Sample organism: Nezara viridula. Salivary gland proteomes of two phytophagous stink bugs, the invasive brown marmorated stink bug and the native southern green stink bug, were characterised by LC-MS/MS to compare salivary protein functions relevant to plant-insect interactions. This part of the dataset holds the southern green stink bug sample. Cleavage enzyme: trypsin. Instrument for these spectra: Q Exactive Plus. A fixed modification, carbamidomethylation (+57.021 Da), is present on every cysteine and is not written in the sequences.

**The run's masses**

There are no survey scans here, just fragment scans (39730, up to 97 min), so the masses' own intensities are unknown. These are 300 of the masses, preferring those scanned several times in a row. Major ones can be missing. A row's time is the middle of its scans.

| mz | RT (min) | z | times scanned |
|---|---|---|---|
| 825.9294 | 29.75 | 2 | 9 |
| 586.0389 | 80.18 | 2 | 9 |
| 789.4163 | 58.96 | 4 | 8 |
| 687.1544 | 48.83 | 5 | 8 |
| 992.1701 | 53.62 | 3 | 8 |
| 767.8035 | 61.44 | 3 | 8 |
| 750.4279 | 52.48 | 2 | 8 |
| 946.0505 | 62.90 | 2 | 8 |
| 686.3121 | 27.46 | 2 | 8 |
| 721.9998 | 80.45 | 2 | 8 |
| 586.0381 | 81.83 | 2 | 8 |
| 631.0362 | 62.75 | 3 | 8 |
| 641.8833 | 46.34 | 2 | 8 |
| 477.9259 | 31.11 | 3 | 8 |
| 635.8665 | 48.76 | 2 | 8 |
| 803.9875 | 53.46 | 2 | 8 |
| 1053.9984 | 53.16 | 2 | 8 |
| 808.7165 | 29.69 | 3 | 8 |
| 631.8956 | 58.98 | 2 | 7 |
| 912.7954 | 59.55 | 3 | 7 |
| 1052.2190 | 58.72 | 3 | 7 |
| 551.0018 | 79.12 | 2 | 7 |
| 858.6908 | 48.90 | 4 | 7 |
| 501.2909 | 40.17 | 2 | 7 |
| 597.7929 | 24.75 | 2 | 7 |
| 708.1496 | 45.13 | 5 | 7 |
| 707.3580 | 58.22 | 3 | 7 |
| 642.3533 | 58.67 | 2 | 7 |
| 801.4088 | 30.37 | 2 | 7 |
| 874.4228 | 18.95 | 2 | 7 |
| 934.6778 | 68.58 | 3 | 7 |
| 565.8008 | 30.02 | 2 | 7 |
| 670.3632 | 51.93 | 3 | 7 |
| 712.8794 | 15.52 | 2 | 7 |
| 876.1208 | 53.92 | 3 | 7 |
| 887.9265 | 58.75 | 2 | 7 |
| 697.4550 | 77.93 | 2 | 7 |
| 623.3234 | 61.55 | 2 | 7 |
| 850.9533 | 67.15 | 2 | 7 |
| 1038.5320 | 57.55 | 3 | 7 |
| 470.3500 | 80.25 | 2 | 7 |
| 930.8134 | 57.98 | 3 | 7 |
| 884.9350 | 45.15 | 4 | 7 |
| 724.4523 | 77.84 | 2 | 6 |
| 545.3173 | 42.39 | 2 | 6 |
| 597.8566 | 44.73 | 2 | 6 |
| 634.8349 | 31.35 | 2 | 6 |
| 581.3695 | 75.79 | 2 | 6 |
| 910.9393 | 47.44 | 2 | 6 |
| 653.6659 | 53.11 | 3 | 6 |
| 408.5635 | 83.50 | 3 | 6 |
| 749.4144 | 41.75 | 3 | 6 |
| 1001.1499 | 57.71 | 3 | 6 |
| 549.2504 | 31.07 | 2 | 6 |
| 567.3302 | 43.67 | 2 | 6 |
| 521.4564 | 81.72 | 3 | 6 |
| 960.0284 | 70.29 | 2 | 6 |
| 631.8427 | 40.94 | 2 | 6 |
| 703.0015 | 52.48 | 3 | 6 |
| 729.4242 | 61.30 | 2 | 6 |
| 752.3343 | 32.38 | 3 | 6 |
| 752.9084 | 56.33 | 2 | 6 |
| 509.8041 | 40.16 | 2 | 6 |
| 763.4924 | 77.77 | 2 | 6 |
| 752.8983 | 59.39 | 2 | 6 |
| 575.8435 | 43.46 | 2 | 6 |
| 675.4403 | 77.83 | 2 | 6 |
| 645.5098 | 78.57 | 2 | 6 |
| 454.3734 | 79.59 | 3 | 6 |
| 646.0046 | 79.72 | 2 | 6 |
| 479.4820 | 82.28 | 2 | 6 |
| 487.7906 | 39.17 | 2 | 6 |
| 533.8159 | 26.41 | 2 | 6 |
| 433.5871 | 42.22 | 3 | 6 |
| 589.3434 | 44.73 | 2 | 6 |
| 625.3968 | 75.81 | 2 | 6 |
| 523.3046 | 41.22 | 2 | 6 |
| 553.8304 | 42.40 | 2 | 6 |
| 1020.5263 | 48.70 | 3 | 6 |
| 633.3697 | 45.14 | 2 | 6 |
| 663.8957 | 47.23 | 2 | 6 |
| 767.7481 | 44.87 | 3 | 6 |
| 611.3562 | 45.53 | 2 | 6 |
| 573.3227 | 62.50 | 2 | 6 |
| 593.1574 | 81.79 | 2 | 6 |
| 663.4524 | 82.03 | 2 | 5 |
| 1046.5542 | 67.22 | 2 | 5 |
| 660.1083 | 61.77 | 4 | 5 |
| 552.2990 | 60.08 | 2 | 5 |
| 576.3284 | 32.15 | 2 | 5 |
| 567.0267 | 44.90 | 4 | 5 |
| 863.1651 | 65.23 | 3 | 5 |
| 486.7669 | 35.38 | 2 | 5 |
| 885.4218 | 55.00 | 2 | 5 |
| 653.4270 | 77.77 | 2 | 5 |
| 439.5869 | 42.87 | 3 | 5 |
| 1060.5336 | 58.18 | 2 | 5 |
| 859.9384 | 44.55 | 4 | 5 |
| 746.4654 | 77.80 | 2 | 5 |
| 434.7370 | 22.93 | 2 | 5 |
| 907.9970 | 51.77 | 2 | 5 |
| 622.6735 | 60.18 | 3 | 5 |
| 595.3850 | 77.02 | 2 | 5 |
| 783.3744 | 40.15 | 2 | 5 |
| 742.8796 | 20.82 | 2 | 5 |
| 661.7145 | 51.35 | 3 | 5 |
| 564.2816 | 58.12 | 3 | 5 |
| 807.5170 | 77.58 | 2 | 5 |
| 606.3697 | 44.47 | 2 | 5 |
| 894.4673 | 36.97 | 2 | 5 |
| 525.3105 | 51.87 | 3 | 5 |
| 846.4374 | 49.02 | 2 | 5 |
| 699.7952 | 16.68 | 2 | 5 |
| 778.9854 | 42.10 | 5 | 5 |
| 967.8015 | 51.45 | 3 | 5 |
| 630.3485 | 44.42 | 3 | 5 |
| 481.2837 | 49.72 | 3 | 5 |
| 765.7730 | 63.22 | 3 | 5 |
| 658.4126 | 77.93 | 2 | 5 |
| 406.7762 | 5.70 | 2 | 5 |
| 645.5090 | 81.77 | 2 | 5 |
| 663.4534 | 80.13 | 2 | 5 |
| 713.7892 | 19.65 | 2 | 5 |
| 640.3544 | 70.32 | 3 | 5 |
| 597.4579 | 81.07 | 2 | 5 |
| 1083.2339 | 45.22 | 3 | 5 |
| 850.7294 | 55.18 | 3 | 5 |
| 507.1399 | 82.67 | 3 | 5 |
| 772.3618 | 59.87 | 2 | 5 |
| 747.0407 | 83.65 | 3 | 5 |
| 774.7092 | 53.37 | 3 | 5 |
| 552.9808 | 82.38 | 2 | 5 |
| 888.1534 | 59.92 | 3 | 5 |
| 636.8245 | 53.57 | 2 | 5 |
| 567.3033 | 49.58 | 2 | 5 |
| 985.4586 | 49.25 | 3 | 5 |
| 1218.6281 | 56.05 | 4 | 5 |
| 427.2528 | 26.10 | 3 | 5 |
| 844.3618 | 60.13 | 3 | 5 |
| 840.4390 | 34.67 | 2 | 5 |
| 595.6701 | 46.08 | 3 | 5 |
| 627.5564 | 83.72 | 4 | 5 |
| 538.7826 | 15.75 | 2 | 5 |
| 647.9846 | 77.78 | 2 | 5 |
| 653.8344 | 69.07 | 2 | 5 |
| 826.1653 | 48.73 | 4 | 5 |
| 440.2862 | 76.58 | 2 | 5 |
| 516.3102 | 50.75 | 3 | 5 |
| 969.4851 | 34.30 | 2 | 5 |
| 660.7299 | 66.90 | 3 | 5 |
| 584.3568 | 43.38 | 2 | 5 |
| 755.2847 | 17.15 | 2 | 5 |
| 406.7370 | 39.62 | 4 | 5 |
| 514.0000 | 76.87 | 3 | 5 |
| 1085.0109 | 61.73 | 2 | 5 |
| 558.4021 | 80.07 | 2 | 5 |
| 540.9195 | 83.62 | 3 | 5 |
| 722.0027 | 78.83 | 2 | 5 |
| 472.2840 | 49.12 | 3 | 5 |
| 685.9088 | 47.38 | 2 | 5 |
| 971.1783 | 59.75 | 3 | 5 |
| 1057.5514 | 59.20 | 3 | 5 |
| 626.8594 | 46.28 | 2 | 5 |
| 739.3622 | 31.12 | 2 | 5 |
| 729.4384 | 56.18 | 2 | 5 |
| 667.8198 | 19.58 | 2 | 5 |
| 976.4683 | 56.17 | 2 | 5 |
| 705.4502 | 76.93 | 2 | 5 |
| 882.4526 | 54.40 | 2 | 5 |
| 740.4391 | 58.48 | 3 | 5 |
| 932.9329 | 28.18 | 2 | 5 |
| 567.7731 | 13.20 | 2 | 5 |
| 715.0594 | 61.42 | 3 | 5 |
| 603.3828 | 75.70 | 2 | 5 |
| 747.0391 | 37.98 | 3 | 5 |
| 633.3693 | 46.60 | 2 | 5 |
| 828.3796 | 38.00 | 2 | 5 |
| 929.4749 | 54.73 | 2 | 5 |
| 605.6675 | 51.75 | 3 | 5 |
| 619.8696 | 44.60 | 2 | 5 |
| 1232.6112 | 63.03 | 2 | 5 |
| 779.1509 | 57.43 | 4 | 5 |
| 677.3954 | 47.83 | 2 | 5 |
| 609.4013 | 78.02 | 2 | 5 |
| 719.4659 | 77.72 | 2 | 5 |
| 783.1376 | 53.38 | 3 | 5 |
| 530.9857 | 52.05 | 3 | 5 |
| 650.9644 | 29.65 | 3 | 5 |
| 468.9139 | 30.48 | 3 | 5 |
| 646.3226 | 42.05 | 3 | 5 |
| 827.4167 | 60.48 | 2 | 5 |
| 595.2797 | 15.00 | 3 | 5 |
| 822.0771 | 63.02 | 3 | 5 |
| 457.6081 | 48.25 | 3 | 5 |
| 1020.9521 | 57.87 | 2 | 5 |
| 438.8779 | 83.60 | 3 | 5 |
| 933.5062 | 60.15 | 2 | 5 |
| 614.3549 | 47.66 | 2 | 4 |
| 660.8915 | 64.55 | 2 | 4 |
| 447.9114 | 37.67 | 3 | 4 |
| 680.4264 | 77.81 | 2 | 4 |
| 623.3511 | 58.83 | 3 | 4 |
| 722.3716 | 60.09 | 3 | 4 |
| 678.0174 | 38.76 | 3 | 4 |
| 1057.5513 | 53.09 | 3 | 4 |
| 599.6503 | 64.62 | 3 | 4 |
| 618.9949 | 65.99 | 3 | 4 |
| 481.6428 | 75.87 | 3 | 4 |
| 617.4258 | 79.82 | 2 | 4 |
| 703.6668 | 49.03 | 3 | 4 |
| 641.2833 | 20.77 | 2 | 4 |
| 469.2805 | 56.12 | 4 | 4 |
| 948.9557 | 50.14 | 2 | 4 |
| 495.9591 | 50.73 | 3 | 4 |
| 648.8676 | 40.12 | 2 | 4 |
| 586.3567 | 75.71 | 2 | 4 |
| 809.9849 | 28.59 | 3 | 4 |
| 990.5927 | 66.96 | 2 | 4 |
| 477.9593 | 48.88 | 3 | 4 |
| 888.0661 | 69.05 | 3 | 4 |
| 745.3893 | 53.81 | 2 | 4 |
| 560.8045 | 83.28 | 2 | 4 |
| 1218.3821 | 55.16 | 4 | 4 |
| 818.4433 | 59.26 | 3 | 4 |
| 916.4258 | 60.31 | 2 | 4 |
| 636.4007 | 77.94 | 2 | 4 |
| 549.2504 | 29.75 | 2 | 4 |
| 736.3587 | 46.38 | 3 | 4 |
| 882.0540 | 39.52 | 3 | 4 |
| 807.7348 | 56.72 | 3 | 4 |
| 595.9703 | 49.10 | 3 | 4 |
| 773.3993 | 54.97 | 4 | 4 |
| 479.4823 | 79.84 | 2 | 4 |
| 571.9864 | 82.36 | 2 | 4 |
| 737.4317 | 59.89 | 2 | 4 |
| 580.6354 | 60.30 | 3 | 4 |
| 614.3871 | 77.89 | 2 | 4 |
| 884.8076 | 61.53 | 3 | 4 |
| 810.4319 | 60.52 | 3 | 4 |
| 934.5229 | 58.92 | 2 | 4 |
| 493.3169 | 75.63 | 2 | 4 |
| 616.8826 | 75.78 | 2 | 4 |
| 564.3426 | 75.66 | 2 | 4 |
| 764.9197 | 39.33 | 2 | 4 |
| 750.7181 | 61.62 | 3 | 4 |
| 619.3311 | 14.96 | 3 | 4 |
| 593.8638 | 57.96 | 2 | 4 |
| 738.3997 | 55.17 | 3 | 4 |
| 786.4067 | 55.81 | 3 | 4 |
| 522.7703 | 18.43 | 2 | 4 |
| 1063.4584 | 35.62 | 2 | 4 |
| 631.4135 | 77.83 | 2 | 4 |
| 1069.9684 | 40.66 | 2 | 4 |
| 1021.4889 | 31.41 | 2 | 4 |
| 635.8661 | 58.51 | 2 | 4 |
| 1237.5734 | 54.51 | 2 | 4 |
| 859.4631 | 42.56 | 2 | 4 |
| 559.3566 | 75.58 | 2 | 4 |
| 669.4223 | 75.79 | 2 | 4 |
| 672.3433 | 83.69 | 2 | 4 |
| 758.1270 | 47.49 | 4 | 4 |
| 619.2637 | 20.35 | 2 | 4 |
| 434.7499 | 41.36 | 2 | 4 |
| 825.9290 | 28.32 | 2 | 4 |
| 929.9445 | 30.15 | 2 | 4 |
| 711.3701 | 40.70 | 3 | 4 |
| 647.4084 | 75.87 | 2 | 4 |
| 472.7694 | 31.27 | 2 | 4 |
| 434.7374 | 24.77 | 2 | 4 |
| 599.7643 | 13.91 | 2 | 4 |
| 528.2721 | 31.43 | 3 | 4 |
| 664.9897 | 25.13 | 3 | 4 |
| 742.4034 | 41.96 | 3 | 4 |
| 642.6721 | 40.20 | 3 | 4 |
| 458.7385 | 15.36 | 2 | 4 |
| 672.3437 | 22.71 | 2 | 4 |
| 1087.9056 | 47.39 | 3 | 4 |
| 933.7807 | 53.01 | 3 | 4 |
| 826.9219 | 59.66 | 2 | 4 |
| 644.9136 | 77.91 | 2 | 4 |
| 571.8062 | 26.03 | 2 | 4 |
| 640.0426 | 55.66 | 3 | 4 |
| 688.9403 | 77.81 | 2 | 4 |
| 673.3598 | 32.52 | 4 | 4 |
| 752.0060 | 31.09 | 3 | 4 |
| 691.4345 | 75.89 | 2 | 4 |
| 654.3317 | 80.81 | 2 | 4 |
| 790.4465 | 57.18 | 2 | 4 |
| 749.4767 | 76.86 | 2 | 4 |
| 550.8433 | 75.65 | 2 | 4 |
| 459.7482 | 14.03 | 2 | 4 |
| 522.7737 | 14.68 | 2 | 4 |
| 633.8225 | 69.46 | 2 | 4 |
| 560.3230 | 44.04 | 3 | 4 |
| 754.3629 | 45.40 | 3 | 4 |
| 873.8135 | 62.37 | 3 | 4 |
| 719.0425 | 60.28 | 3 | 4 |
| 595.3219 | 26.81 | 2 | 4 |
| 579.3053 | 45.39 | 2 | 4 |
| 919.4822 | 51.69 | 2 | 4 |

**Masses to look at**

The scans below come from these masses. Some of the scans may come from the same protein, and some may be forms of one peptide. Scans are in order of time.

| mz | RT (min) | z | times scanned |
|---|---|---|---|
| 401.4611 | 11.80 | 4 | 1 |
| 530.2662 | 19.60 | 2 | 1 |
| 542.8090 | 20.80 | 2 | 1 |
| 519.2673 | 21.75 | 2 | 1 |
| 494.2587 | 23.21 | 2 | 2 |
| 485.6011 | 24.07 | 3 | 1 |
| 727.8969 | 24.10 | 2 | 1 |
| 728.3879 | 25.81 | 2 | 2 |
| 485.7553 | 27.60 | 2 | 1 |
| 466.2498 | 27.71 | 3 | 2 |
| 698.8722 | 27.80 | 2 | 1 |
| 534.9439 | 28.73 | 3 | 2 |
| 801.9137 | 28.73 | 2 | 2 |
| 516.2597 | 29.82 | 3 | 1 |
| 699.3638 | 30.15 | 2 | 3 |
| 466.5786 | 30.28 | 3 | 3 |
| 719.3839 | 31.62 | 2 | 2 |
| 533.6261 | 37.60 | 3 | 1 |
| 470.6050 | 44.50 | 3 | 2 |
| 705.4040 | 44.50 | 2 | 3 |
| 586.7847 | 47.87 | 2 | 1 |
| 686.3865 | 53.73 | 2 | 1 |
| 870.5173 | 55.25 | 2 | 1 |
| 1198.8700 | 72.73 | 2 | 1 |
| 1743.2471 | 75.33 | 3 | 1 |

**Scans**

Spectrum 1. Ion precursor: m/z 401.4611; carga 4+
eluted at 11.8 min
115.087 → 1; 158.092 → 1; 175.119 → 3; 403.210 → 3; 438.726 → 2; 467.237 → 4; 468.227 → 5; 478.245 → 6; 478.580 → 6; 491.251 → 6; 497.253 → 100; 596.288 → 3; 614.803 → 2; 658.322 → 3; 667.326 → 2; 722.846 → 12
Peptide call: none found

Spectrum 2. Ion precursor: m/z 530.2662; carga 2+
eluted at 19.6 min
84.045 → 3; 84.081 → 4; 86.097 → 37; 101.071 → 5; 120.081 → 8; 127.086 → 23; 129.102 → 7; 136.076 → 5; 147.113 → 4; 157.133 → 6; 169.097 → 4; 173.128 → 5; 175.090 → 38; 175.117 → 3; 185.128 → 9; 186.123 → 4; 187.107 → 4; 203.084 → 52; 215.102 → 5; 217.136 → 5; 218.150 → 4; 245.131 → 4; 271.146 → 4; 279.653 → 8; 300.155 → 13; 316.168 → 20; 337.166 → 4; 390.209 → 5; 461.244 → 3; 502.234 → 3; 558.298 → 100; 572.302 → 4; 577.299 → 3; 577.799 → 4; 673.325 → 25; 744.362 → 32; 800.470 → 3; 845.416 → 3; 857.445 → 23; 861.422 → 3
Peptide call: no reliable match

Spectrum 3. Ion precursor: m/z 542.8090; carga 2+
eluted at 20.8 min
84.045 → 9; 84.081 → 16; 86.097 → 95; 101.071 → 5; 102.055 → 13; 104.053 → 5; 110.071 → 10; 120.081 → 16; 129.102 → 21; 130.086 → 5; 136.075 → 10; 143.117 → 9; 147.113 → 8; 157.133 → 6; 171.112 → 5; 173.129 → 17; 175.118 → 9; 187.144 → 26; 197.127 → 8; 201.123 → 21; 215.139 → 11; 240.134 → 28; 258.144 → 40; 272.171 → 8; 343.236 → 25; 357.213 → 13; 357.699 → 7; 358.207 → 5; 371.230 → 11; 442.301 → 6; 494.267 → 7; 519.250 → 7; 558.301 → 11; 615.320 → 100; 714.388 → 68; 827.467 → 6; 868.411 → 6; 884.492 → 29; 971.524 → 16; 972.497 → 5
Peptide call: LSGLVGSQAPR, 99%
Fragment matches: y1 = 175.118 | y2 = 272.171 | y5 = 558.301 | y6 = 615.320 | y7 = 714.388 | y7 2+ = 357.699 | y8 = 827.467 | y9 = 884.492 | y10 = 971.524 | b2 = 201.123 | b3 = 258.144 | b4 = 371.230 | b3-H2O = 240.134 | a2 = 173.129 | a4 = 343.236 | internal-GL-CO = 143.117 | internal-GL = 171.112 | internal-SGLV = 357.213 | Q-NH3 immonium = 84.045 | L/I immonium = 86.097 | Q immonium = 101.071

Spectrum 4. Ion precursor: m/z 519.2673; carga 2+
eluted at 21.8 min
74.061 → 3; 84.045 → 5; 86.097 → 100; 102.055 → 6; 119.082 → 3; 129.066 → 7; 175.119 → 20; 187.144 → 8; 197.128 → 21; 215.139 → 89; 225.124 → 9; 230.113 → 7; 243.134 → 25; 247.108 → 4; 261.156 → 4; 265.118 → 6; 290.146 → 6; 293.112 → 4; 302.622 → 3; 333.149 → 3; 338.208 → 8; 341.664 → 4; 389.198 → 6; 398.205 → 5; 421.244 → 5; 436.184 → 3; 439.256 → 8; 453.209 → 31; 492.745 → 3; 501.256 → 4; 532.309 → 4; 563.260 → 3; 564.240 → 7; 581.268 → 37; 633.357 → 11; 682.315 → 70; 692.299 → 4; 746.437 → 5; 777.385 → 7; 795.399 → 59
Peptide call: EILTQYDR, 99%
Fragment matches: y1 = 175.119 | y2 = 290.146 | y3 = 453.209 | y4 = 581.268 | y5 = 682.315 | y5 2+ = 341.664 | y6 = 795.399 | y6 2+ = 398.205 | b2 = 243.134 | y3-NH3 = 436.184 | y4-H2O = 563.260 | y4-NH3 = 564.240 | y5-NH3 2+ = 333.149 | y6-H2O = 777.385 | y6-H2O 2+ = 389.198 | b2-H2O = 225.124 | b3-H2O = 338.208 | b4-H2O = 439.256 | a1 = 102.055 | a2 = 215.139 | internal-TQ = 230.113 | T immonium = 74.061 | E-H2O immonium = 84.045 | L/I immonium = 86.097

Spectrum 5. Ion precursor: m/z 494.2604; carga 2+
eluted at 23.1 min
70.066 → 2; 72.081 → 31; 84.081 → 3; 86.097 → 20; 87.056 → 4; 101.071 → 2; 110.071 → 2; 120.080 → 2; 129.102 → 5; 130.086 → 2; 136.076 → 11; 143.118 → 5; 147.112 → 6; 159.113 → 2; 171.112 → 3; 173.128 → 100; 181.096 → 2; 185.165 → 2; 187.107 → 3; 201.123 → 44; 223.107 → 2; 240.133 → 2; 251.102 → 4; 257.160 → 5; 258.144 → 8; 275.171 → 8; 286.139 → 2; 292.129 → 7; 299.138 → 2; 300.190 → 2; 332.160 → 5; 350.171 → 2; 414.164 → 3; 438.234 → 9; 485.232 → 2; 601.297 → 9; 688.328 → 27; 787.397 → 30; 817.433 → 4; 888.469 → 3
Peptide call: SLVSYYQK, 99%
Fragment matches: y1 = 147.112 | y2 = 275.171 | y3 = 438.234 | y4 = 601.297 | y5 = 688.328 | y6 = 787.397 | b2 = 201.123 | b3 = 300.190 | y1-H2O = 129.102 | y1-NH3 = 130.086 | y2-H2O = 257.160 | y2-NH3 = 258.144 | a2 = 173.128 | internal-VS-CO = 159.113 | internal-VS = 187.107 | internal-SY-CO = 223.107 | internal-SY = 251.102 | internal-YQ = 292.129 | internal-VSY-H2O = 332.160 | internal-VSY = 350.171 | internal-SYY = 414.164 | V immonium = 72.081 | K-NH3 immonium = 84.081 | L/I immonium = 86.097 | Q immonium = 101.071 | Y immonium = 136.076

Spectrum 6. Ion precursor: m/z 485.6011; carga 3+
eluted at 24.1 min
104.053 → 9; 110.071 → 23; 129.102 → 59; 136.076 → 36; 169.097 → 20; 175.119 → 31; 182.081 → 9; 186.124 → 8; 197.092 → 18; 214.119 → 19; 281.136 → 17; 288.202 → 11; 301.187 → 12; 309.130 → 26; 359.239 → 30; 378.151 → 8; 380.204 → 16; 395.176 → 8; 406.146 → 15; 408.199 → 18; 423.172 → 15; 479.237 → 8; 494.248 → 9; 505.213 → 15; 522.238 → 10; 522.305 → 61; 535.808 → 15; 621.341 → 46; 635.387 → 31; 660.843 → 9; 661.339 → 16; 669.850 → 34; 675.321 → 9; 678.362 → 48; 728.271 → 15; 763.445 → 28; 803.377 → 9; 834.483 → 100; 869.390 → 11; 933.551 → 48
Peptide call: VNGGGHVAQIYAIR, 99%
Fragment matches: y1 = 175.119 | y2 = 288.202 | y3 = 359.239 | y4 = 522.305 | y5 = 635.387 | y6 = 763.445 | y7 = 834.483 | y8 = 933.551 | y9 2+ = 535.808 | y12 2+ = 621.341 | y13 2+ = 678.362 | b2 = 214.119 | b6 = 522.238 | y13-NH3 2+ = 669.850 | b2-NH3 = 197.092 | b6-NH3 = 505.213 | b8-NH3 = 675.321 | b9-NH3 = 803.377 | a2 = 186.124 | a6 = 494.248 | internal-GGGH = 309.130 | H immonium = 110.071 | Y immonium = 136.076

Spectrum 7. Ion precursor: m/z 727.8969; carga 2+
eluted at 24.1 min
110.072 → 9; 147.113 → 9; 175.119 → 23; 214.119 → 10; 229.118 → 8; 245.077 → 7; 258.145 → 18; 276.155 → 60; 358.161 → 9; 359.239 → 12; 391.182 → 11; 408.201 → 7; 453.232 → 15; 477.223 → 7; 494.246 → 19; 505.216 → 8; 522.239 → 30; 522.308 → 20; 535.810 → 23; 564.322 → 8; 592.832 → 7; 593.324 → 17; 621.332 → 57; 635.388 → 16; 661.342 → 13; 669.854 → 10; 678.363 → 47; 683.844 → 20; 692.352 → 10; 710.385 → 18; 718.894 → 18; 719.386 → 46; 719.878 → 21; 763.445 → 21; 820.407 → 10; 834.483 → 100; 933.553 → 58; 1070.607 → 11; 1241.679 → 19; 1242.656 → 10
Same neutral mass as scan 6, in a different charge state and at about the same time. The peaks in common include scan 6's y4, y5, y6, y7, y8, y9 2+, y12 2+ and y13 2+.
Peptide call: VNGGGHVAQIYAIR, 99%
Fragment matches: y1 = 175.119 | y3 = 359.239 | y4 = 522.308 | y5 = 635.388 | y6 = 763.445 | y7 = 834.483 | y8 = 933.553 | y9 = 1070.607 | y9 2+ = 535.810 | y10 2+ = 564.322 | y11 2+ = 592.832 | y12 = 1241.679 | y12 2+ = 621.332 | y13 2+ = 678.363 | b2 = 214.119 | b6 = 522.239 | b8 = 692.352 | b9 = 820.407 | y13-NH3 2+ = 669.854 | b6-NH3 = 505.216 | a6 = 494.246 | p-H2O 2+ = 718.894 | p-NH3 2+ = 719.386 | H immonium = 110.072

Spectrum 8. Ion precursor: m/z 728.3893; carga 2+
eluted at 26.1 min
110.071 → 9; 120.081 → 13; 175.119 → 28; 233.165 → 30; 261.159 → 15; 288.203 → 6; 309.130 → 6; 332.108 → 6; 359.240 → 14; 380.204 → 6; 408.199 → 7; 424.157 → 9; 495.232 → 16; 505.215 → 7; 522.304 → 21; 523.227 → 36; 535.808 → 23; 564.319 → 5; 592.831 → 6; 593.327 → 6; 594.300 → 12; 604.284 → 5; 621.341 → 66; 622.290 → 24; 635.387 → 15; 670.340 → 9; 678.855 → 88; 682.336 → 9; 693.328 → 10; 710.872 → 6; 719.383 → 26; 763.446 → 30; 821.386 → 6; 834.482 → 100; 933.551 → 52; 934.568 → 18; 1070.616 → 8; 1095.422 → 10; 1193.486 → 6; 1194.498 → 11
Against scan 6, this peptide measures about 0.98 Da heavier. Shared peaks include that scan's y3, y4, y5, y6, y7, y8, y9 2+ and y12 2+. Shifted by that mass, divided by the ion's charge: that scan's b6 to 523.227, y13 2+ to 678.855.
Peptide call: VN(deam)GGGHVAQIYAIR, 99%
Fragment matches: y1 = 175.119 | y2 = 288.203 | y3 = 359.240 | y4 = 522.304 | y5 = 635.387 | y6 = 763.446 | y7 = 834.482 | y8 = 933.551 | y9 = 1070.616 | y9 2+ = 535.808 | y10 2+ = 564.319 | y11 2+ = 592.831 | y12 2+ = 621.341 | y13 2+ = 678.855 | b6 = 523.227 | b7 = 622.290 | b8 = 693.328 | b9 = 821.386 | y13-NH3 2+ = 670.340 | b6-H2O = 505.215 | b7-H2O = 604.284 | a6 = 495.232 | a7 = 594.300 | p-H2O 2+ = 719.383 | internal-GGGH = 309.130 | H immonium = 110.071 | y11 2+ M+1 = 593.327

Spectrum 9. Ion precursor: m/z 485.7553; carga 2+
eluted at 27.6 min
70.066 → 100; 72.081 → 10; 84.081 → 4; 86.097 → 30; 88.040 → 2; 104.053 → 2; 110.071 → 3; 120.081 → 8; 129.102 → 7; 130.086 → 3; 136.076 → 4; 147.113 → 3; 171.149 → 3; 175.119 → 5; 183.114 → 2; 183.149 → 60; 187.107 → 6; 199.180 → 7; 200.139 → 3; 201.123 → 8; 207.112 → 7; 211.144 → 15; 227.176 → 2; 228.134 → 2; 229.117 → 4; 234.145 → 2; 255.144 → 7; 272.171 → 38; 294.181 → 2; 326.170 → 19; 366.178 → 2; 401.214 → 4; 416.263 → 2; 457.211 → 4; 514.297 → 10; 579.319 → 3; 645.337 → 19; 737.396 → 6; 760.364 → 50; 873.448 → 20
Peptide call: PLDMIEPR, 99%
Fragment matches: y1 = 175.119 | y2 = 272.171 | y3 = 401.214 | y4 = 514.297 | y5 = 645.337 | y6 = 760.364 | y7 = 873.448 | b2 = 211.144 | b3 = 326.170 | b4 = 457.211 | y2-NH3 = 255.144 | a2 = 183.149 | internal-LD-CO = 201.123 | internal-LD = 229.117 | P immonium = 70.066 | L/I immonium = 86.097 | D immonium = 88.040 | M immonium = 104.053

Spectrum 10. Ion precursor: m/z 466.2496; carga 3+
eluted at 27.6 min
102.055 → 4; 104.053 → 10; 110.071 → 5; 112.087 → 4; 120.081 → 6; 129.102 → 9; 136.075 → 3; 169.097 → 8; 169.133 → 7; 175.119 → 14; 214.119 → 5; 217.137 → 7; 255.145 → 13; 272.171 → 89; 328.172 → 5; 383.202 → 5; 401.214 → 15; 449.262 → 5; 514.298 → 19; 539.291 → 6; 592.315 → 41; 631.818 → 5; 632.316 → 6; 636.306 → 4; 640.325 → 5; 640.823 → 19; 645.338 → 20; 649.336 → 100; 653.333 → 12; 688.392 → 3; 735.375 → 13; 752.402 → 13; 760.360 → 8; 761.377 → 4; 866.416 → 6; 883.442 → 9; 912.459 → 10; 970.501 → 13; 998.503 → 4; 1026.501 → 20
Against scan 9, the neutral mass is about 426.23 Da heavier. Shared peaks include scan 9's y1, y2, y3, y4, y5 and y6. Moved by the same mass: scan 9's b3 to 752.402 (b7 here), b4 to 883.442 (b8 here).
Peptide call: VNGRPLDMIEPR, 99%
Fragment matches: y1 = 175.119 | y2 = 272.171 | y3 = 401.214 | y4 = 514.298 | y5 = 645.338 | y6 = 760.360 | y8 = 970.501 | y10 2+ = 592.315 | y11 2+ = 649.336 | b2 = 214.119 | b7 = 752.402 | b8 = 883.442 | y2-NH3 = 255.145 | y3-H2O = 383.202 | y11-H2O 2+ = 640.325 | y11-NH3 2+ = 640.823 | b7-NH3 = 735.375 | b8-NH3 = 866.416 | internal-NGR = 328.172 | E immonium = 102.055 | M immonium = 104.053 | R-NH3 immonium = 112.087

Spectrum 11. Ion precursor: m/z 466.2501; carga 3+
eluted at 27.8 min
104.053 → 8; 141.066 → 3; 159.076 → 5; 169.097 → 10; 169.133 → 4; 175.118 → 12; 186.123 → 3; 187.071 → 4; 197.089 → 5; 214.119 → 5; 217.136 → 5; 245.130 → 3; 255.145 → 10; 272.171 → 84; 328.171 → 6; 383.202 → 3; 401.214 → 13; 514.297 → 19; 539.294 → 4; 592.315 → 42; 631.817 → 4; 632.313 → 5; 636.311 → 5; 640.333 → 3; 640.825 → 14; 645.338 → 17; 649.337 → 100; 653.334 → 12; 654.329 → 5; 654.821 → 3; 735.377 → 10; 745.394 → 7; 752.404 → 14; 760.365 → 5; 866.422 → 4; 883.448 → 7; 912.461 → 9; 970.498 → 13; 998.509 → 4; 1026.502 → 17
Same precursor as scan 10 and at about the same time. The peaks in common include that scan's y2, y3, y4, y5, y6, y8, y10 2+ and y11 2+.
Peptide call: VNGRPLDMIEPR, 99%
Fragment matches: y1 = 175.118 | y2 = 272.171 | y3 = 401.214 | y4 = 514.297 | y5 = 645.338 | y6 = 760.365 | y8 = 970.498 | y10 2+ = 592.315 | y11 2+ = 649.337 | b2 = 214.119 | b7 = 752.404 | b8 = 883.448 | y2-NH3 = 255.145 | y3-H2O = 383.202 | y11-H2O 2+ = 640.333 | y11-NH3 2+ = 640.825 | b2-NH3 = 197.089 | b7-NH3 = 735.377 | b8-NH3 = 866.422 | a2 = 186.123 | internal-MI-CO = 217.136 | internal-MI = 245.130 | internal-NGR = 328.171 | M immonium = 104.053

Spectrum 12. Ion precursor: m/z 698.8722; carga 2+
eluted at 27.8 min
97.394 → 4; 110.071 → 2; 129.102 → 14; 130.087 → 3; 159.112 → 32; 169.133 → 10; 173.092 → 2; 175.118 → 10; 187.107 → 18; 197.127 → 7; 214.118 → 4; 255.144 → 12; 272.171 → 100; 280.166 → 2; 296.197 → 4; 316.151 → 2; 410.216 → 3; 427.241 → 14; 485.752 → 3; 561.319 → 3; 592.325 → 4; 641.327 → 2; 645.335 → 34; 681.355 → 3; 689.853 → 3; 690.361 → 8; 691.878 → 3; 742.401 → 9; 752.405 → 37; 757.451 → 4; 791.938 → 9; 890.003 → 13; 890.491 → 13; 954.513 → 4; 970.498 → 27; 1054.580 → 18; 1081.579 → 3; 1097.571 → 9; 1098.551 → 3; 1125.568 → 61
Same neutral mass as scan 11, in a different charge state and at about the same time. Recurring here: that scan's b2, b7, y1, y2, y5 and y8.
Peptide call: VNGRPLDMIEPR, 90%
Fragment matches: y1 = 175.118 | y2 = 272.171 | y5 = 645.335 | y8 = 970.498 | y8 2+ = 485.752 | b2 = 214.118 | b4 = 427.241 | b7 = 752.405 | b10 = 1125.568 | y2-NH3 = 255.144 | b4-NH3 = 410.216 | a10 = 1097.571 | p-NH3 2+ = 690.361

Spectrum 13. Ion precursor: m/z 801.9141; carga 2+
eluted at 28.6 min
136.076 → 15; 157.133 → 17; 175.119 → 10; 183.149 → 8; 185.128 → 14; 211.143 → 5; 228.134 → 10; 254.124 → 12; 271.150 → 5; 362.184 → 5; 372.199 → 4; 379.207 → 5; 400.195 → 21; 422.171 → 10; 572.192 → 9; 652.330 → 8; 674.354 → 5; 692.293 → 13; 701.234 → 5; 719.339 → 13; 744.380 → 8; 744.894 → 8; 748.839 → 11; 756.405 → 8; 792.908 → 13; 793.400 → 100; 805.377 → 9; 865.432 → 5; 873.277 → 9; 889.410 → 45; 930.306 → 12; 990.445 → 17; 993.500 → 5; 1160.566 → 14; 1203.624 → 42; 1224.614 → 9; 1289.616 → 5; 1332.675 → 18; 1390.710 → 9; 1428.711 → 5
Peptide call: NREPIQCVQVFGR, 99%
Fragment matches: y1 = 175.119 | y3 = 379.207 | y7 = 865.432 | y8 = 993.500 | y10 = 1203.624 | y11 = 1332.675 | y12 2+ = 744.894 | b2 = 271.150 | b3 = 400.195 | b10 = 1224.614 | b12 = 1428.711 | y3-NH3 = 362.184 | b2-NH3 = 254.124 | a3 = 372.199 | p-H2O 2+ = 792.908 | p-NH3 2+ = 793.400 | internal-PI-CO = 183.149 | internal-PI = 211.143 | internal-VQ = 228.134

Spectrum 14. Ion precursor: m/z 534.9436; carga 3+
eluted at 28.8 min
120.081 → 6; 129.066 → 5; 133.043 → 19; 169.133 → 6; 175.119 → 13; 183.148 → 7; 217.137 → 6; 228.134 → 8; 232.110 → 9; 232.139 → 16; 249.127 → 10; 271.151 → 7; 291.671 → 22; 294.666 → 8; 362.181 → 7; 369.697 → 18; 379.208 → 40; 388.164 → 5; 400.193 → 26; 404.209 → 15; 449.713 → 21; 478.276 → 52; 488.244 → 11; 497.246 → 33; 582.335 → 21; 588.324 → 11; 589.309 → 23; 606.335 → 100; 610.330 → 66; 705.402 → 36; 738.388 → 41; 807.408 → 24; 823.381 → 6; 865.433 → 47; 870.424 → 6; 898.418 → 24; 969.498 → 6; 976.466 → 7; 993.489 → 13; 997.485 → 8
The same neutral mass as scan 13, at another charge and at about the same time. The peaks in common include scan 13's b2, b3, y1, y3, y7 and y8.
Peptide call: NREPIQCVQVFGR, 99%
Fragment matches: y1 = 175.119 | y2 = 232.139 | y3 = 379.208 | y4 = 478.276 | y5 = 606.335 | y6 = 705.402 | y7 = 865.433 | y8 = 993.489 | b2 = 271.151 | b3 = 400.193 | b4 = 497.246 | b4 2+ = 249.127 | b5 = 610.330 | b6 = 738.388 | b6 2+ = 369.697 | b7 = 898.418 | b7 2+ = 449.713 | b8 = 997.485 | y3-NH3 = 362.181 | y5-NH3 = 589.309 | y8-NH3 = 976.466 | a5 = 582.335 | a7 = 870.424 | a8 = 969.498 | internal-VQ = 228.134 | internal-QCV = 388.164 | F immonium = 120.081 | C(cam) immonium = 133.043

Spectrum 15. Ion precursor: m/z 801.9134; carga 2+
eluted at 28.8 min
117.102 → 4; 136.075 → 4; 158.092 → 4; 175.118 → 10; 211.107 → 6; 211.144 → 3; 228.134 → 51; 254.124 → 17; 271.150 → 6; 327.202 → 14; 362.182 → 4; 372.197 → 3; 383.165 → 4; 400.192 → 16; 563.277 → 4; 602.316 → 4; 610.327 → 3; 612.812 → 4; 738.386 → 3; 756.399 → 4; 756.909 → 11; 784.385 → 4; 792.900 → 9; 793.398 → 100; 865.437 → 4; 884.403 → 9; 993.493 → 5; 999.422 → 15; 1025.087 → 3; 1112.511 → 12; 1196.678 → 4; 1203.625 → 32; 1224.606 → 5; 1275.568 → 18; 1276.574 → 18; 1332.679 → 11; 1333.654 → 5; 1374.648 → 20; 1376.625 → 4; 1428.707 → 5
Same precursor as scan 13 and at about the same time. Shared peaks include that scan's b3, b10, b12, y1, y7, y8, y10 and y11.
Peptide call: NREPIQCVQVFGR, 99%
Fragment matches: y1 = 175.118 | y7 = 865.437 | y8 = 993.493 | y10 = 1203.625 | y10 2+ = 602.316 | y11 = 1332.679 | b2 = 271.150 | b3 = 400.192 | b5 = 610.327 | b6 = 738.386 | b9 2+ = 563.277 | b10 = 1224.606 | b10 2+ = 612.812 | b12 = 1428.707 | y1-NH3 = 158.092 | y3-NH3 = 362.182 | b2-NH3 = 254.124 | b3-NH3 = 383.165 | a3 = 372.197 | p-H2O 2+ = 792.900 | p-NH3 2+ = 793.398 | internal-PI = 211.144 | internal-VQ = 228.134 | internal-VQV = 327.202

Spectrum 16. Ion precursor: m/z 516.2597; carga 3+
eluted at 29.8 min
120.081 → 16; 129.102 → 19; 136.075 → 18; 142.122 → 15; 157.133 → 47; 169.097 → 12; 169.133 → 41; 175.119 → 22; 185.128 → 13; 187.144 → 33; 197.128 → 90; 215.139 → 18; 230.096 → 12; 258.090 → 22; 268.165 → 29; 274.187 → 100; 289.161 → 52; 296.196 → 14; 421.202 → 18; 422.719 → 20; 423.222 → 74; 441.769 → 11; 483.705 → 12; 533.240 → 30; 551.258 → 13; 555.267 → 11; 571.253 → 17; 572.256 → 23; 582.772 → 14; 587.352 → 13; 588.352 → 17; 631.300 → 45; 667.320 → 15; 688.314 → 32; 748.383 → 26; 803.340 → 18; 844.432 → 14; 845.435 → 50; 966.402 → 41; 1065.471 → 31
Peptide call: LTAPVVYDHFDNR, 99%
Fragment matches: y1 = 175.119 | y2 = 289.161 | y4 = 551.258 | y5 = 688.314 | y6 = 803.340 | y7 = 966.402 | y7 2+ = 483.705 | y8 = 1065.471 | y8 2+ = 533.240 | y9 2+ = 582.772 | y10 2+ = 631.300 | y10 3+ = 421.202 | b2 = 215.139 | b2-H2O = 197.128 | b3-H2O = 268.165 | a2 = 187.144 | internal-AP = 169.097 | internal-PVV = 296.196 | F immonium = 120.081 | Y immonium = 136.075

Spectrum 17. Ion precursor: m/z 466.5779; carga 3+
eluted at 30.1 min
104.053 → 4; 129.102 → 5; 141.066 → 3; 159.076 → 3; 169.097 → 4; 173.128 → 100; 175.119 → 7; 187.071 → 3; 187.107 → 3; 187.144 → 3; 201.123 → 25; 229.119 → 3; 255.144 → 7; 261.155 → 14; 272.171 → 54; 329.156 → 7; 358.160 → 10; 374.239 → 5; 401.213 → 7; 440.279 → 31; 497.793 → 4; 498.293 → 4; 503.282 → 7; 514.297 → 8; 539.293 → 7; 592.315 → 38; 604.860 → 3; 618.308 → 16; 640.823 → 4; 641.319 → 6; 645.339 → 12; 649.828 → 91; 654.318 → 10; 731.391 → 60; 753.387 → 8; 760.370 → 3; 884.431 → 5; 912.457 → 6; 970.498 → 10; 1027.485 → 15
Against scan 12, the neutral mass is about 0.98 Da heavier. The peaks in common include scan 12's y1, y2, y5 and y8. Shifted by that mass: that scan's b7 to 753.387.
Peptide call: VN(deam)GRPLDMIEPR, 99%
Fragment matches: y1 = 175.119 | y2 = 272.171 | y3 = 401.213 | y4 = 514.297 | y5 = 645.339 | y6 = 760.370 | y8 = 970.498 | y10 2+ = 592.315 | y11 2+ = 649.828 | b7 = 753.387 | b8 = 884.431 | y2-NH3 = 255.144 | y11-H2O 2+ = 640.823 | y11-NH3 2+ = 641.319 | a2 = 187.107 | internal-LD-CO = 201.123 | internal-LD = 229.119 | internal-N(deam)GR = 329.156 | M immonium = 104.053

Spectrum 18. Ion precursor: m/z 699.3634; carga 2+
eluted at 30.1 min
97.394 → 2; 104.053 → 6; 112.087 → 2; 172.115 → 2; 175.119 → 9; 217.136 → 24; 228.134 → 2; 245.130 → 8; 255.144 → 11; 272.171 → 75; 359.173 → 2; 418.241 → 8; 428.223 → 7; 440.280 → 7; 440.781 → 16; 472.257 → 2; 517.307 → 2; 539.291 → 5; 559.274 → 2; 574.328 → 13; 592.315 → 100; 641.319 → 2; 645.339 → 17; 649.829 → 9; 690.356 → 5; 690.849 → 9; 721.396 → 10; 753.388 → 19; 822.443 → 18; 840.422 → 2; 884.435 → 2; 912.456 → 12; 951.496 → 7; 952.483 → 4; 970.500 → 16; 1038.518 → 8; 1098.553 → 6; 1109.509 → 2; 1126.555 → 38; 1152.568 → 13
The same neutral mass as scan 17, in a different charge state and at about the same time. The peaks in common include scan 17's b7, b8, y1, y2, y5, y8, y10 2+ and y11 2+.
Peptide call: VN(deam)GRPLDMIEPR, 99%
Fragment matches: y1 = 175.119 | y2 = 272.171 | y5 = 645.339 | y8 = 970.500 | y10 2+ = 592.315 | y11 2+ = 649.829 | b4 = 428.223 | b7 = 753.388 | b8 = 884.435 | b10 = 1126.555 | y2-NH3 = 255.144 | y8-H2O = 952.483 | y11-NH3 2+ = 641.319 | a10 = 1098.553 | p-H2O 2+ = 690.356 | p-NH3 2+ = 690.849 | internal-MI-CO = 217.136 | internal-MI = 245.130 | M immonium = 104.053 | R-NH3 immonium = 112.087

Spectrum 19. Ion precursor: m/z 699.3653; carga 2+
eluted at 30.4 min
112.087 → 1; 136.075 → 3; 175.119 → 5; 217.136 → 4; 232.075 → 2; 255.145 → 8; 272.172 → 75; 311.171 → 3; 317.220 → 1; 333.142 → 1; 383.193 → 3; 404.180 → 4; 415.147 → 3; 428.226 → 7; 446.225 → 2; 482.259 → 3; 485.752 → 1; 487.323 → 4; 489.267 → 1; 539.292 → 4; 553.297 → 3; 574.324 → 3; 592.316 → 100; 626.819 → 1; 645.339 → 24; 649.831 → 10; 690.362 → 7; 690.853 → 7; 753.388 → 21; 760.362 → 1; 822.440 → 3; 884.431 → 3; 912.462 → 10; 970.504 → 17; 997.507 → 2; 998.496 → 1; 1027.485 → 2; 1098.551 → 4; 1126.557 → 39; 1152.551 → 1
Same precursor as scan 18 and at about the same time. Shared peaks include scan 18's b8, b10, y1, y2, y5, y8, y10 2+ and y11 2+.
Peptide call: VN(deam)GRPLDMIEPR, 99%
Fragment matches: y1 = 175.119 | y2 = 272.172 | y5 = 645.339 | y6 = 760.362 | y8 = 970.504 | y8 2+ = 485.752 | y10 2+ = 592.316 | y11 2+ = 649.831 | b4 = 428.226 | b7 = 753.388 | b8 = 884.431 | b9 = 997.507 | b10 = 1126.557 | y2-NH3 = 255.145 | b6-NH3 2+ = 311.171 | p-H2O 2+ = 690.362 | p-NH3 2+ = 690.853 | R-NH3 immonium = 112.087

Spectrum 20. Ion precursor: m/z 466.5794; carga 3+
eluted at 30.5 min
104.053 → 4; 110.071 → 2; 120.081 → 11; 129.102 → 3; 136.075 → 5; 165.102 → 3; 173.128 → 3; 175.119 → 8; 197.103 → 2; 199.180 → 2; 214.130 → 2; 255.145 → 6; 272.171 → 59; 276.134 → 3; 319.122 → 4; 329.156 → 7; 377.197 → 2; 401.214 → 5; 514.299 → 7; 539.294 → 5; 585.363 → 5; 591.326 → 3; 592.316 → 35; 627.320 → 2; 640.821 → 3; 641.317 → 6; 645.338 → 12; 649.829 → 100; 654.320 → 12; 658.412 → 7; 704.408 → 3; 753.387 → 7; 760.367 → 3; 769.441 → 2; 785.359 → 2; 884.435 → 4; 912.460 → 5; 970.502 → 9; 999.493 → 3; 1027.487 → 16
The same neutral mass as scan 19, in a different charge state and at about the same time. Shared peaks include scan 19's b8, y1, y2, y5, y6, y8, y10 2+ and y11 2+.
Peptide call: VN(deam)GRPLDMIEPR, 99%
Fragment matches: y1 = 175.119 | y2 = 272.171 | y3 = 401.214 | y4 = 514.299 | y5 = 645.338 | y6 = 760.367 | y8 = 970.502 | y10 2+ = 592.316 | y11 2+ = 649.829 | b7 = 753.387 | b7 2+ = 377.197 | b8 = 884.435 | y2-NH3 = 255.145 | y11-H2O 2+ = 640.821 | y11-NH3 2+ = 641.317 | internal-GR = 214.130 | internal-N(deam)GR = 329.156 | M immonium = 104.053

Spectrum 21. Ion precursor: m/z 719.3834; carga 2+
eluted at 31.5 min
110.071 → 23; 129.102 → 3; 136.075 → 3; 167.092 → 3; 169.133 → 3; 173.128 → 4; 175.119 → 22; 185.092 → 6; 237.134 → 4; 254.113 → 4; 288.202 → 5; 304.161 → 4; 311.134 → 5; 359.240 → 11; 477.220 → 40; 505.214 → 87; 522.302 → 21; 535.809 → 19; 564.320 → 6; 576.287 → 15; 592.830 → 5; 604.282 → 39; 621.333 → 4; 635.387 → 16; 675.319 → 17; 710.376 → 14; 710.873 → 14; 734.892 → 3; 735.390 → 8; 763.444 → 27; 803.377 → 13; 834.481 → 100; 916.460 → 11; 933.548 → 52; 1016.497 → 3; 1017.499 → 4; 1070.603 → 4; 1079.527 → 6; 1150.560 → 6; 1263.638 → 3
Against scan 7, the neutral mass is about 17.03 Da lighter. Shared peaks include scan 7's y6, y7, y8, y9, y9 2+, y10 2+, y11 2+ and y12 2+. Moved by the same mass: scan 7's b6 to 505.214, b8 to 675.319, b9 to 803.377.
Peptide call: VN(-nh3)GGGHVAQIYAIR, 75%; or anything else, 25%
Fragment matches: y1 = 175.119 | y2 = 288.202 | y3 = 359.240 | y4 = 522.302 | y5 = 635.387 | y6 = 763.444 | y7 = 834.481 | y8 = 933.548 | y9 = 1070.603 | y9 2+ = 535.809 | y10 2+ = 564.320 | y11 2+ = 592.830 | y12 2+ = 621.333 | b3 = 254.113 | b4 = 311.134 | b6 = 505.214 | b7 = 604.282 | b8 = 675.319 | b9 = 803.377 | b10 = 916.460 | b11 = 1079.527 | b12 = 1150.560 | b13 = 1263.638 | a6 = 477.220 | a7 = 576.287 | p-H2O 2+ = 710.376 | p-NH3 2+ = 710.873 | internal-HV = 237.134 | H immonium = 110.071 | Y immonium = 136.075

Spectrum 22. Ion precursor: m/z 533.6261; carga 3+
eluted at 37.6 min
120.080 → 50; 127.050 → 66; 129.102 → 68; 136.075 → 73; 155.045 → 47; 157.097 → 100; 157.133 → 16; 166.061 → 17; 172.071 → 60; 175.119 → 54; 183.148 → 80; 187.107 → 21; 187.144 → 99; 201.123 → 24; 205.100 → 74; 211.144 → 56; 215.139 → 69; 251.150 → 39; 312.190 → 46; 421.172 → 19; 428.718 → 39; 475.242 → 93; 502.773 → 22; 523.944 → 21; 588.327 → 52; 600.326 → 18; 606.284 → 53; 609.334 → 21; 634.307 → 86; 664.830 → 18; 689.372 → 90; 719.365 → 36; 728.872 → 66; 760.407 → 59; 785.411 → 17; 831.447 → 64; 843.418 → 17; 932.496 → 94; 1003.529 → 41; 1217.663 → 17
Peptide call: GNPLTLATAATIYHR, 99%
Fragment matches: y1 = 175.119 | y3 = 475.242 | y4 = 588.327 | y5 = 689.372 | y6 = 760.407 | y7 = 831.447 | y8 = 932.496 | y9 = 1003.529 | y11 = 1217.663 | y11 2+ = 609.334 | b2 = 172.071 | y11-H2O 2+ = 600.326 | b2-NH3 = 155.045 | internal-PLT = 312.190 | Y immonium = 136.075

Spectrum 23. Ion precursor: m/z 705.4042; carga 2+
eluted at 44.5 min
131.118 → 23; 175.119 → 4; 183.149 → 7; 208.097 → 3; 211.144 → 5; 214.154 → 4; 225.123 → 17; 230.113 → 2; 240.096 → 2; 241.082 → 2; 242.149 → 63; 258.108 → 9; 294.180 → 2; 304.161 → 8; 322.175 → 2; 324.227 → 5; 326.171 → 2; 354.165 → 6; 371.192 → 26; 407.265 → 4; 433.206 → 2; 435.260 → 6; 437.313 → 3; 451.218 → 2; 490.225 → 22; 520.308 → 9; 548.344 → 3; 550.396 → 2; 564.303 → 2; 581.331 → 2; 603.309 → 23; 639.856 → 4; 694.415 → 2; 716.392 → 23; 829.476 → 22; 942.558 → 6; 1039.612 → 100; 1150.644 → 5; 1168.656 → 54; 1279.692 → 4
Peptide call: LQEPILLLGEER, 99%
Fragment matches: y1 = 175.119 | y2 = 304.161 | y3 = 433.206 | y4 = 490.225 | y5 = 603.309 | y6 = 716.392 | y7 = 829.476 | y8 = 942.558 | y9 = 1039.612 | y9 2+ = 520.308 | y10 = 1168.656 | b2 = 242.149 | b3 = 371.192 | b5 = 581.331 | b6 = 694.415 | y10-H2O = 1150.644 | y11-NH3 = 1279.692 | y11-H2O 2+ = 639.856 | b2-NH3 = 225.123 | b3-NH3 = 354.165 | b4-NH3 = 451.218 | b5-NH3 = 564.303 | a2 = 214.154 | internal-PI-CO = 183.149 | internal-PI = 211.144 | internal-QE-CO = 230.113 | internal-QE-H2O = 240.096 | internal-QE = 258.108 | internal-PIL = 324.227 | internal-PILL = 437.313 | internal-PILLL = 550.396

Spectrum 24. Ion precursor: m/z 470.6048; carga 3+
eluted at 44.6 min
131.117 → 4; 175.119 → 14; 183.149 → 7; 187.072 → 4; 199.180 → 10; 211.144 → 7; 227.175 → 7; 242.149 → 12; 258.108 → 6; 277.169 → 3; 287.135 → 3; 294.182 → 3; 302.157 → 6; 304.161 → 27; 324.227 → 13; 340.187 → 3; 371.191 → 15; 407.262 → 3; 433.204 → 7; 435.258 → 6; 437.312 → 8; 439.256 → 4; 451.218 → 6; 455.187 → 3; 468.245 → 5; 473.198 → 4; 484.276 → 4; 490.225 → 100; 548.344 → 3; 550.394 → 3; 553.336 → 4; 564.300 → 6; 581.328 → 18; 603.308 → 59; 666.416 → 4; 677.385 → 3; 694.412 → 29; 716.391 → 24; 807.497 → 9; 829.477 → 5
Same neutral mass as scan 23, at another charge and at about the same time. Shared peaks include scan 23's b6, y1, y2, y3, y4, y5, y6 and y7.
Peptide call: LQEPILLLGEER, 99%
Fragment matches: y1 = 175.119 | y2 = 304.161 | y3 = 433.204 | y4 = 490.225 | y5 = 603.308 | y5 2+ = 302.157 | y6 = 716.391 | y7 = 829.477 | b2 = 242.149 | b3 = 371.191 | b4 = 468.245 | b5 = 581.328 | b6 = 694.412 | b7 = 807.497 | y2-NH3 = 287.135 | y4-NH3 = 473.198 | b4-NH3 = 451.218 | b5-NH3 = 564.300 | b6-NH3 = 677.385 | a5 = 553.336 | a6 = 666.416 | internal-PI-CO = 183.149 | internal-GE = 187.072 | internal-IL-CO = 199.180 | internal-PI = 211.144 | internal-IL = 227.175 | internal-QE = 258.108 | internal-PIL = 324.227 | internal-EPI = 340.187 | internal-PILL = 437.312 | internal-PILLL = 550.394

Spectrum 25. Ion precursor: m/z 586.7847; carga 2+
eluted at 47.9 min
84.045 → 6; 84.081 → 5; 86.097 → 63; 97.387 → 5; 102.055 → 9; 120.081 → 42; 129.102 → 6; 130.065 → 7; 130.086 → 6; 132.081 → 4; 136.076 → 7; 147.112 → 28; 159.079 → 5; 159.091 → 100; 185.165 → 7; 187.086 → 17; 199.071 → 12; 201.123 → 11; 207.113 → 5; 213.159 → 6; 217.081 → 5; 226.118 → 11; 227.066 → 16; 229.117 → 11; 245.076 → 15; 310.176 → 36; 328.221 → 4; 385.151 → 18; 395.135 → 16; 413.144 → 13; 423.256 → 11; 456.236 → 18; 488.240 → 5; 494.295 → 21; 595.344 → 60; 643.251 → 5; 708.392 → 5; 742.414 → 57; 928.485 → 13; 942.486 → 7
Peptide call: EDWFTALYK, 99%
Fragment matches: y1 = 147.112 | y2 = 310.176 | y3 = 423.256 | y4 = 494.295 | y5 = 595.344 | y6 = 742.414 | y7 = 928.485 | b2 = 245.076 | y1-H2O = 129.102 | y1-NH3 = 130.086 | y7-NH3 2+ = 456.236 | b2-H2O = 227.066 | b3-H2O = 413.144 | a1 = 102.055 | a2 = 217.081 | E-H2O immonium = 84.045 | K-NH3 immonium = 84.081 | L/I immonium = 86.097 | F immonium = 120.081 | Y immonium = 136.076 | W immonium = 159.091

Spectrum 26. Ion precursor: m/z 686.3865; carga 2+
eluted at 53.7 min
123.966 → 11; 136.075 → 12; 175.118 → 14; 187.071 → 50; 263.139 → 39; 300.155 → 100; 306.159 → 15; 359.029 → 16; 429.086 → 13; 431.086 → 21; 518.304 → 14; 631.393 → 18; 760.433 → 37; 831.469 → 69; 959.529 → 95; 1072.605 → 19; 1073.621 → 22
Peptide call: DALLQAELLVMR, 99%
Fragment matches: y1 = 175.118 | y2 = 306.159 | y4 = 518.304 | y5 = 631.393 | y6 = 760.433 | y7 = 831.469 | y8 = 959.529 | y9 = 1072.605 | b2 = 187.071 | b3 = 300.155

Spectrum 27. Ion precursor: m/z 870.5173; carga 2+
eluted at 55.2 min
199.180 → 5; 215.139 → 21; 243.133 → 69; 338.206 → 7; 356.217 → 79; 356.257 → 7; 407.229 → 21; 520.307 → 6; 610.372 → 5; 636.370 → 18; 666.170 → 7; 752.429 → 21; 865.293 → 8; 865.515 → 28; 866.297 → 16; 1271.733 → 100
Peptide call: ELIIPSGANLLVIPYK, 90%
Fragment matches: y3 = 407.229 | y4 = 520.307 | y12 = 1271.733 | y12 2+ = 636.370 | b2 = 243.133 | b3 = 356.217 | b3-H2O = 338.206 | a2 = 215.139

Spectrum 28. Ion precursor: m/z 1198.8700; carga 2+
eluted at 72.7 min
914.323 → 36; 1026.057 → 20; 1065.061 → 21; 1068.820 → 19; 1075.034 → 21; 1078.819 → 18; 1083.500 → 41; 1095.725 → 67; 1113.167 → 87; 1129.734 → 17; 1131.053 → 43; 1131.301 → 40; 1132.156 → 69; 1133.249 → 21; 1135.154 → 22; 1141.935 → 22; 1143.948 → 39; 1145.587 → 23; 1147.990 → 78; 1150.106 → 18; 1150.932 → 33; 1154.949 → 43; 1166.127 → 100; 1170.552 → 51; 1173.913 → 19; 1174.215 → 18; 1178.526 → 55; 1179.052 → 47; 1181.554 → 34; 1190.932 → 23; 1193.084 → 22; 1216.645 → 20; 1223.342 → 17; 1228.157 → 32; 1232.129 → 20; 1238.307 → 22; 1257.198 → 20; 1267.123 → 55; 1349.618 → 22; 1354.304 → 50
Peptide call: no confident match

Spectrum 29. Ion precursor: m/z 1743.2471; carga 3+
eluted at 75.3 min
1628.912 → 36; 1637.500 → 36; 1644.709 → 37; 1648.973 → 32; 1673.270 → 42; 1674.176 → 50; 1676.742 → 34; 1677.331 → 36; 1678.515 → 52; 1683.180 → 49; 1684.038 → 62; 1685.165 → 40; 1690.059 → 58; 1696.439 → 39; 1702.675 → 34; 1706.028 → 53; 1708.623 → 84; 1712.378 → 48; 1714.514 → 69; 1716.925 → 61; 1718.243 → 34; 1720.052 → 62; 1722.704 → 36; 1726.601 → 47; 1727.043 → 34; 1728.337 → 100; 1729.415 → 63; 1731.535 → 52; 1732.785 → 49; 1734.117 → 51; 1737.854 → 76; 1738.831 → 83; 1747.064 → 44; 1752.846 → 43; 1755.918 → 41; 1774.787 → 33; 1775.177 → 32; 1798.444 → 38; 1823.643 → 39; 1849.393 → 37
Peptide call: unidentified

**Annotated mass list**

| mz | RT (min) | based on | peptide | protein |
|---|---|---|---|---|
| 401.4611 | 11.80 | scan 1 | no label | - |
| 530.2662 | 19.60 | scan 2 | no label | - |
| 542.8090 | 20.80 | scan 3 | LSGLVGSQAPR | Nucleolar protein 11 N-terminal domain-containing protein (A0A9P0MID6) |
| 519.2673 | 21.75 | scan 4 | EILTQYDR | Small ribosomal subunit protein uS9 (A0A9P0H215) |
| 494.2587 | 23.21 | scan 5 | SLVSYYQK | Small ribosomal subunit protein uS9 (A0A9P0H215) |
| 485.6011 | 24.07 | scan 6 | VNGGGHVAQIYAIR | Small ribosomal subunit protein uS9 (A0A9P0H215) |
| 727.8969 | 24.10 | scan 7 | VNGGGHVAQIYAIR | Small ribosomal subunit protein uS9 (A0A9P0H215) |
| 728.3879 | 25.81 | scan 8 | VN(deam)GGGHVAQIYAIR | Small ribosomal subunit protein uS9 (A0A9P0H215) |
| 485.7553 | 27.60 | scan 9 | PLDMIEPR | Small ribosomal subunit protein uS9 (A0A9P0H215) |
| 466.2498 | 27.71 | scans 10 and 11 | VNGRPLDMIEPR | Small ribosomal subunit protein uS9 (A0A9P0H215) |
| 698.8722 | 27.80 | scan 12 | VNGRPLDMIEPR | Small ribosomal subunit protein uS9 (A0A9P0H215) |
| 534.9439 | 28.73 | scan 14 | NREPIQCVQVFGR | Small ribosomal subunit protein uS9 (A0A9P0H215) |
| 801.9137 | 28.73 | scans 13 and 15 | NREPIQCVQVFGR | Small ribosomal subunit protein uS9 (A0A9P0H215) |
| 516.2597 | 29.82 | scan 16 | LTAPVVYDHFDNR | Nucleolar protein 11 N-terminal domain-containing protein (A0A9P0MID6) |
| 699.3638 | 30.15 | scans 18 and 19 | VN(deam)GRPLDMIEPR | Small ribosomal subunit protein uS9 (A0A9P0H215) |
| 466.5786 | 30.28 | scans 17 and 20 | VN(deam)GRPLDMIEPR | Small ribosomal subunit protein uS9 (A0A9P0H215) |
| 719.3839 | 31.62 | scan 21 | VN(-nh3)GGGHVAQIYAIR (uncertain) | Small ribosomal subunit protein uS9 (A0A9P0H215), if the peptide is right |
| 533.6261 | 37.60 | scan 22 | GNPLTLATAATIYHR | Cyclin-Q (A0A9P0HCF8) |
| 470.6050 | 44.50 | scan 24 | LQEPILLLGEER | Small ribosomal subunit protein uS9 (A0A9P0H215) |
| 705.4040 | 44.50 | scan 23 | LQEPILLLGEER | Small ribosomal subunit protein uS9 (A0A9P0H215) |
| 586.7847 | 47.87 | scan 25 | EDWFTALYK | Cyclin-Q (A0A9P0HCF8) |
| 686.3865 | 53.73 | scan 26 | DALLQAELLVMR | Cyclin-Q (A0A9P0HCF8) |
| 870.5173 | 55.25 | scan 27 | ELIIPSGANLLVIPYK | Nucleolar protein 11 N-terminal domain-containing protein (A0A9P0MID6) |
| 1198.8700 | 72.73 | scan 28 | no label | - |
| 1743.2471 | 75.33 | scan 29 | no label | - |

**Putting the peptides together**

- Scans 3, 16 and 27: 3 peptides of Nucleolar protein 11 N-terminal domain-containing protein (NEZAVI_LOCUS8254, A0A9P0MID6). These scans cover residues 63-75, 309-324 and 330-340 of its 535 residues.
- Scans 4, 5, 6, 7, 8, 9, 10, 11, 12, 13, 14, 15, 17, 18, 19, 20, 23 and 24: 7 peptides of Small ribosomal subunit protein uS9 (NEZAVI_LOCUS3008, A0A9P0H215). These scans cover residues 9-21, 40-51, 57-68, 78-91, 97-104 and 116-123 of its 152 residues. Scan 21 may belong here too.
- Scans 22, 25 and 26: 3 peptides of Cyclin-Q (NEZAVI_LOCUS8842, A0A9P0HCF8). These scans cover residues 36-50, 109-120 and 201-209 of its 229 residues.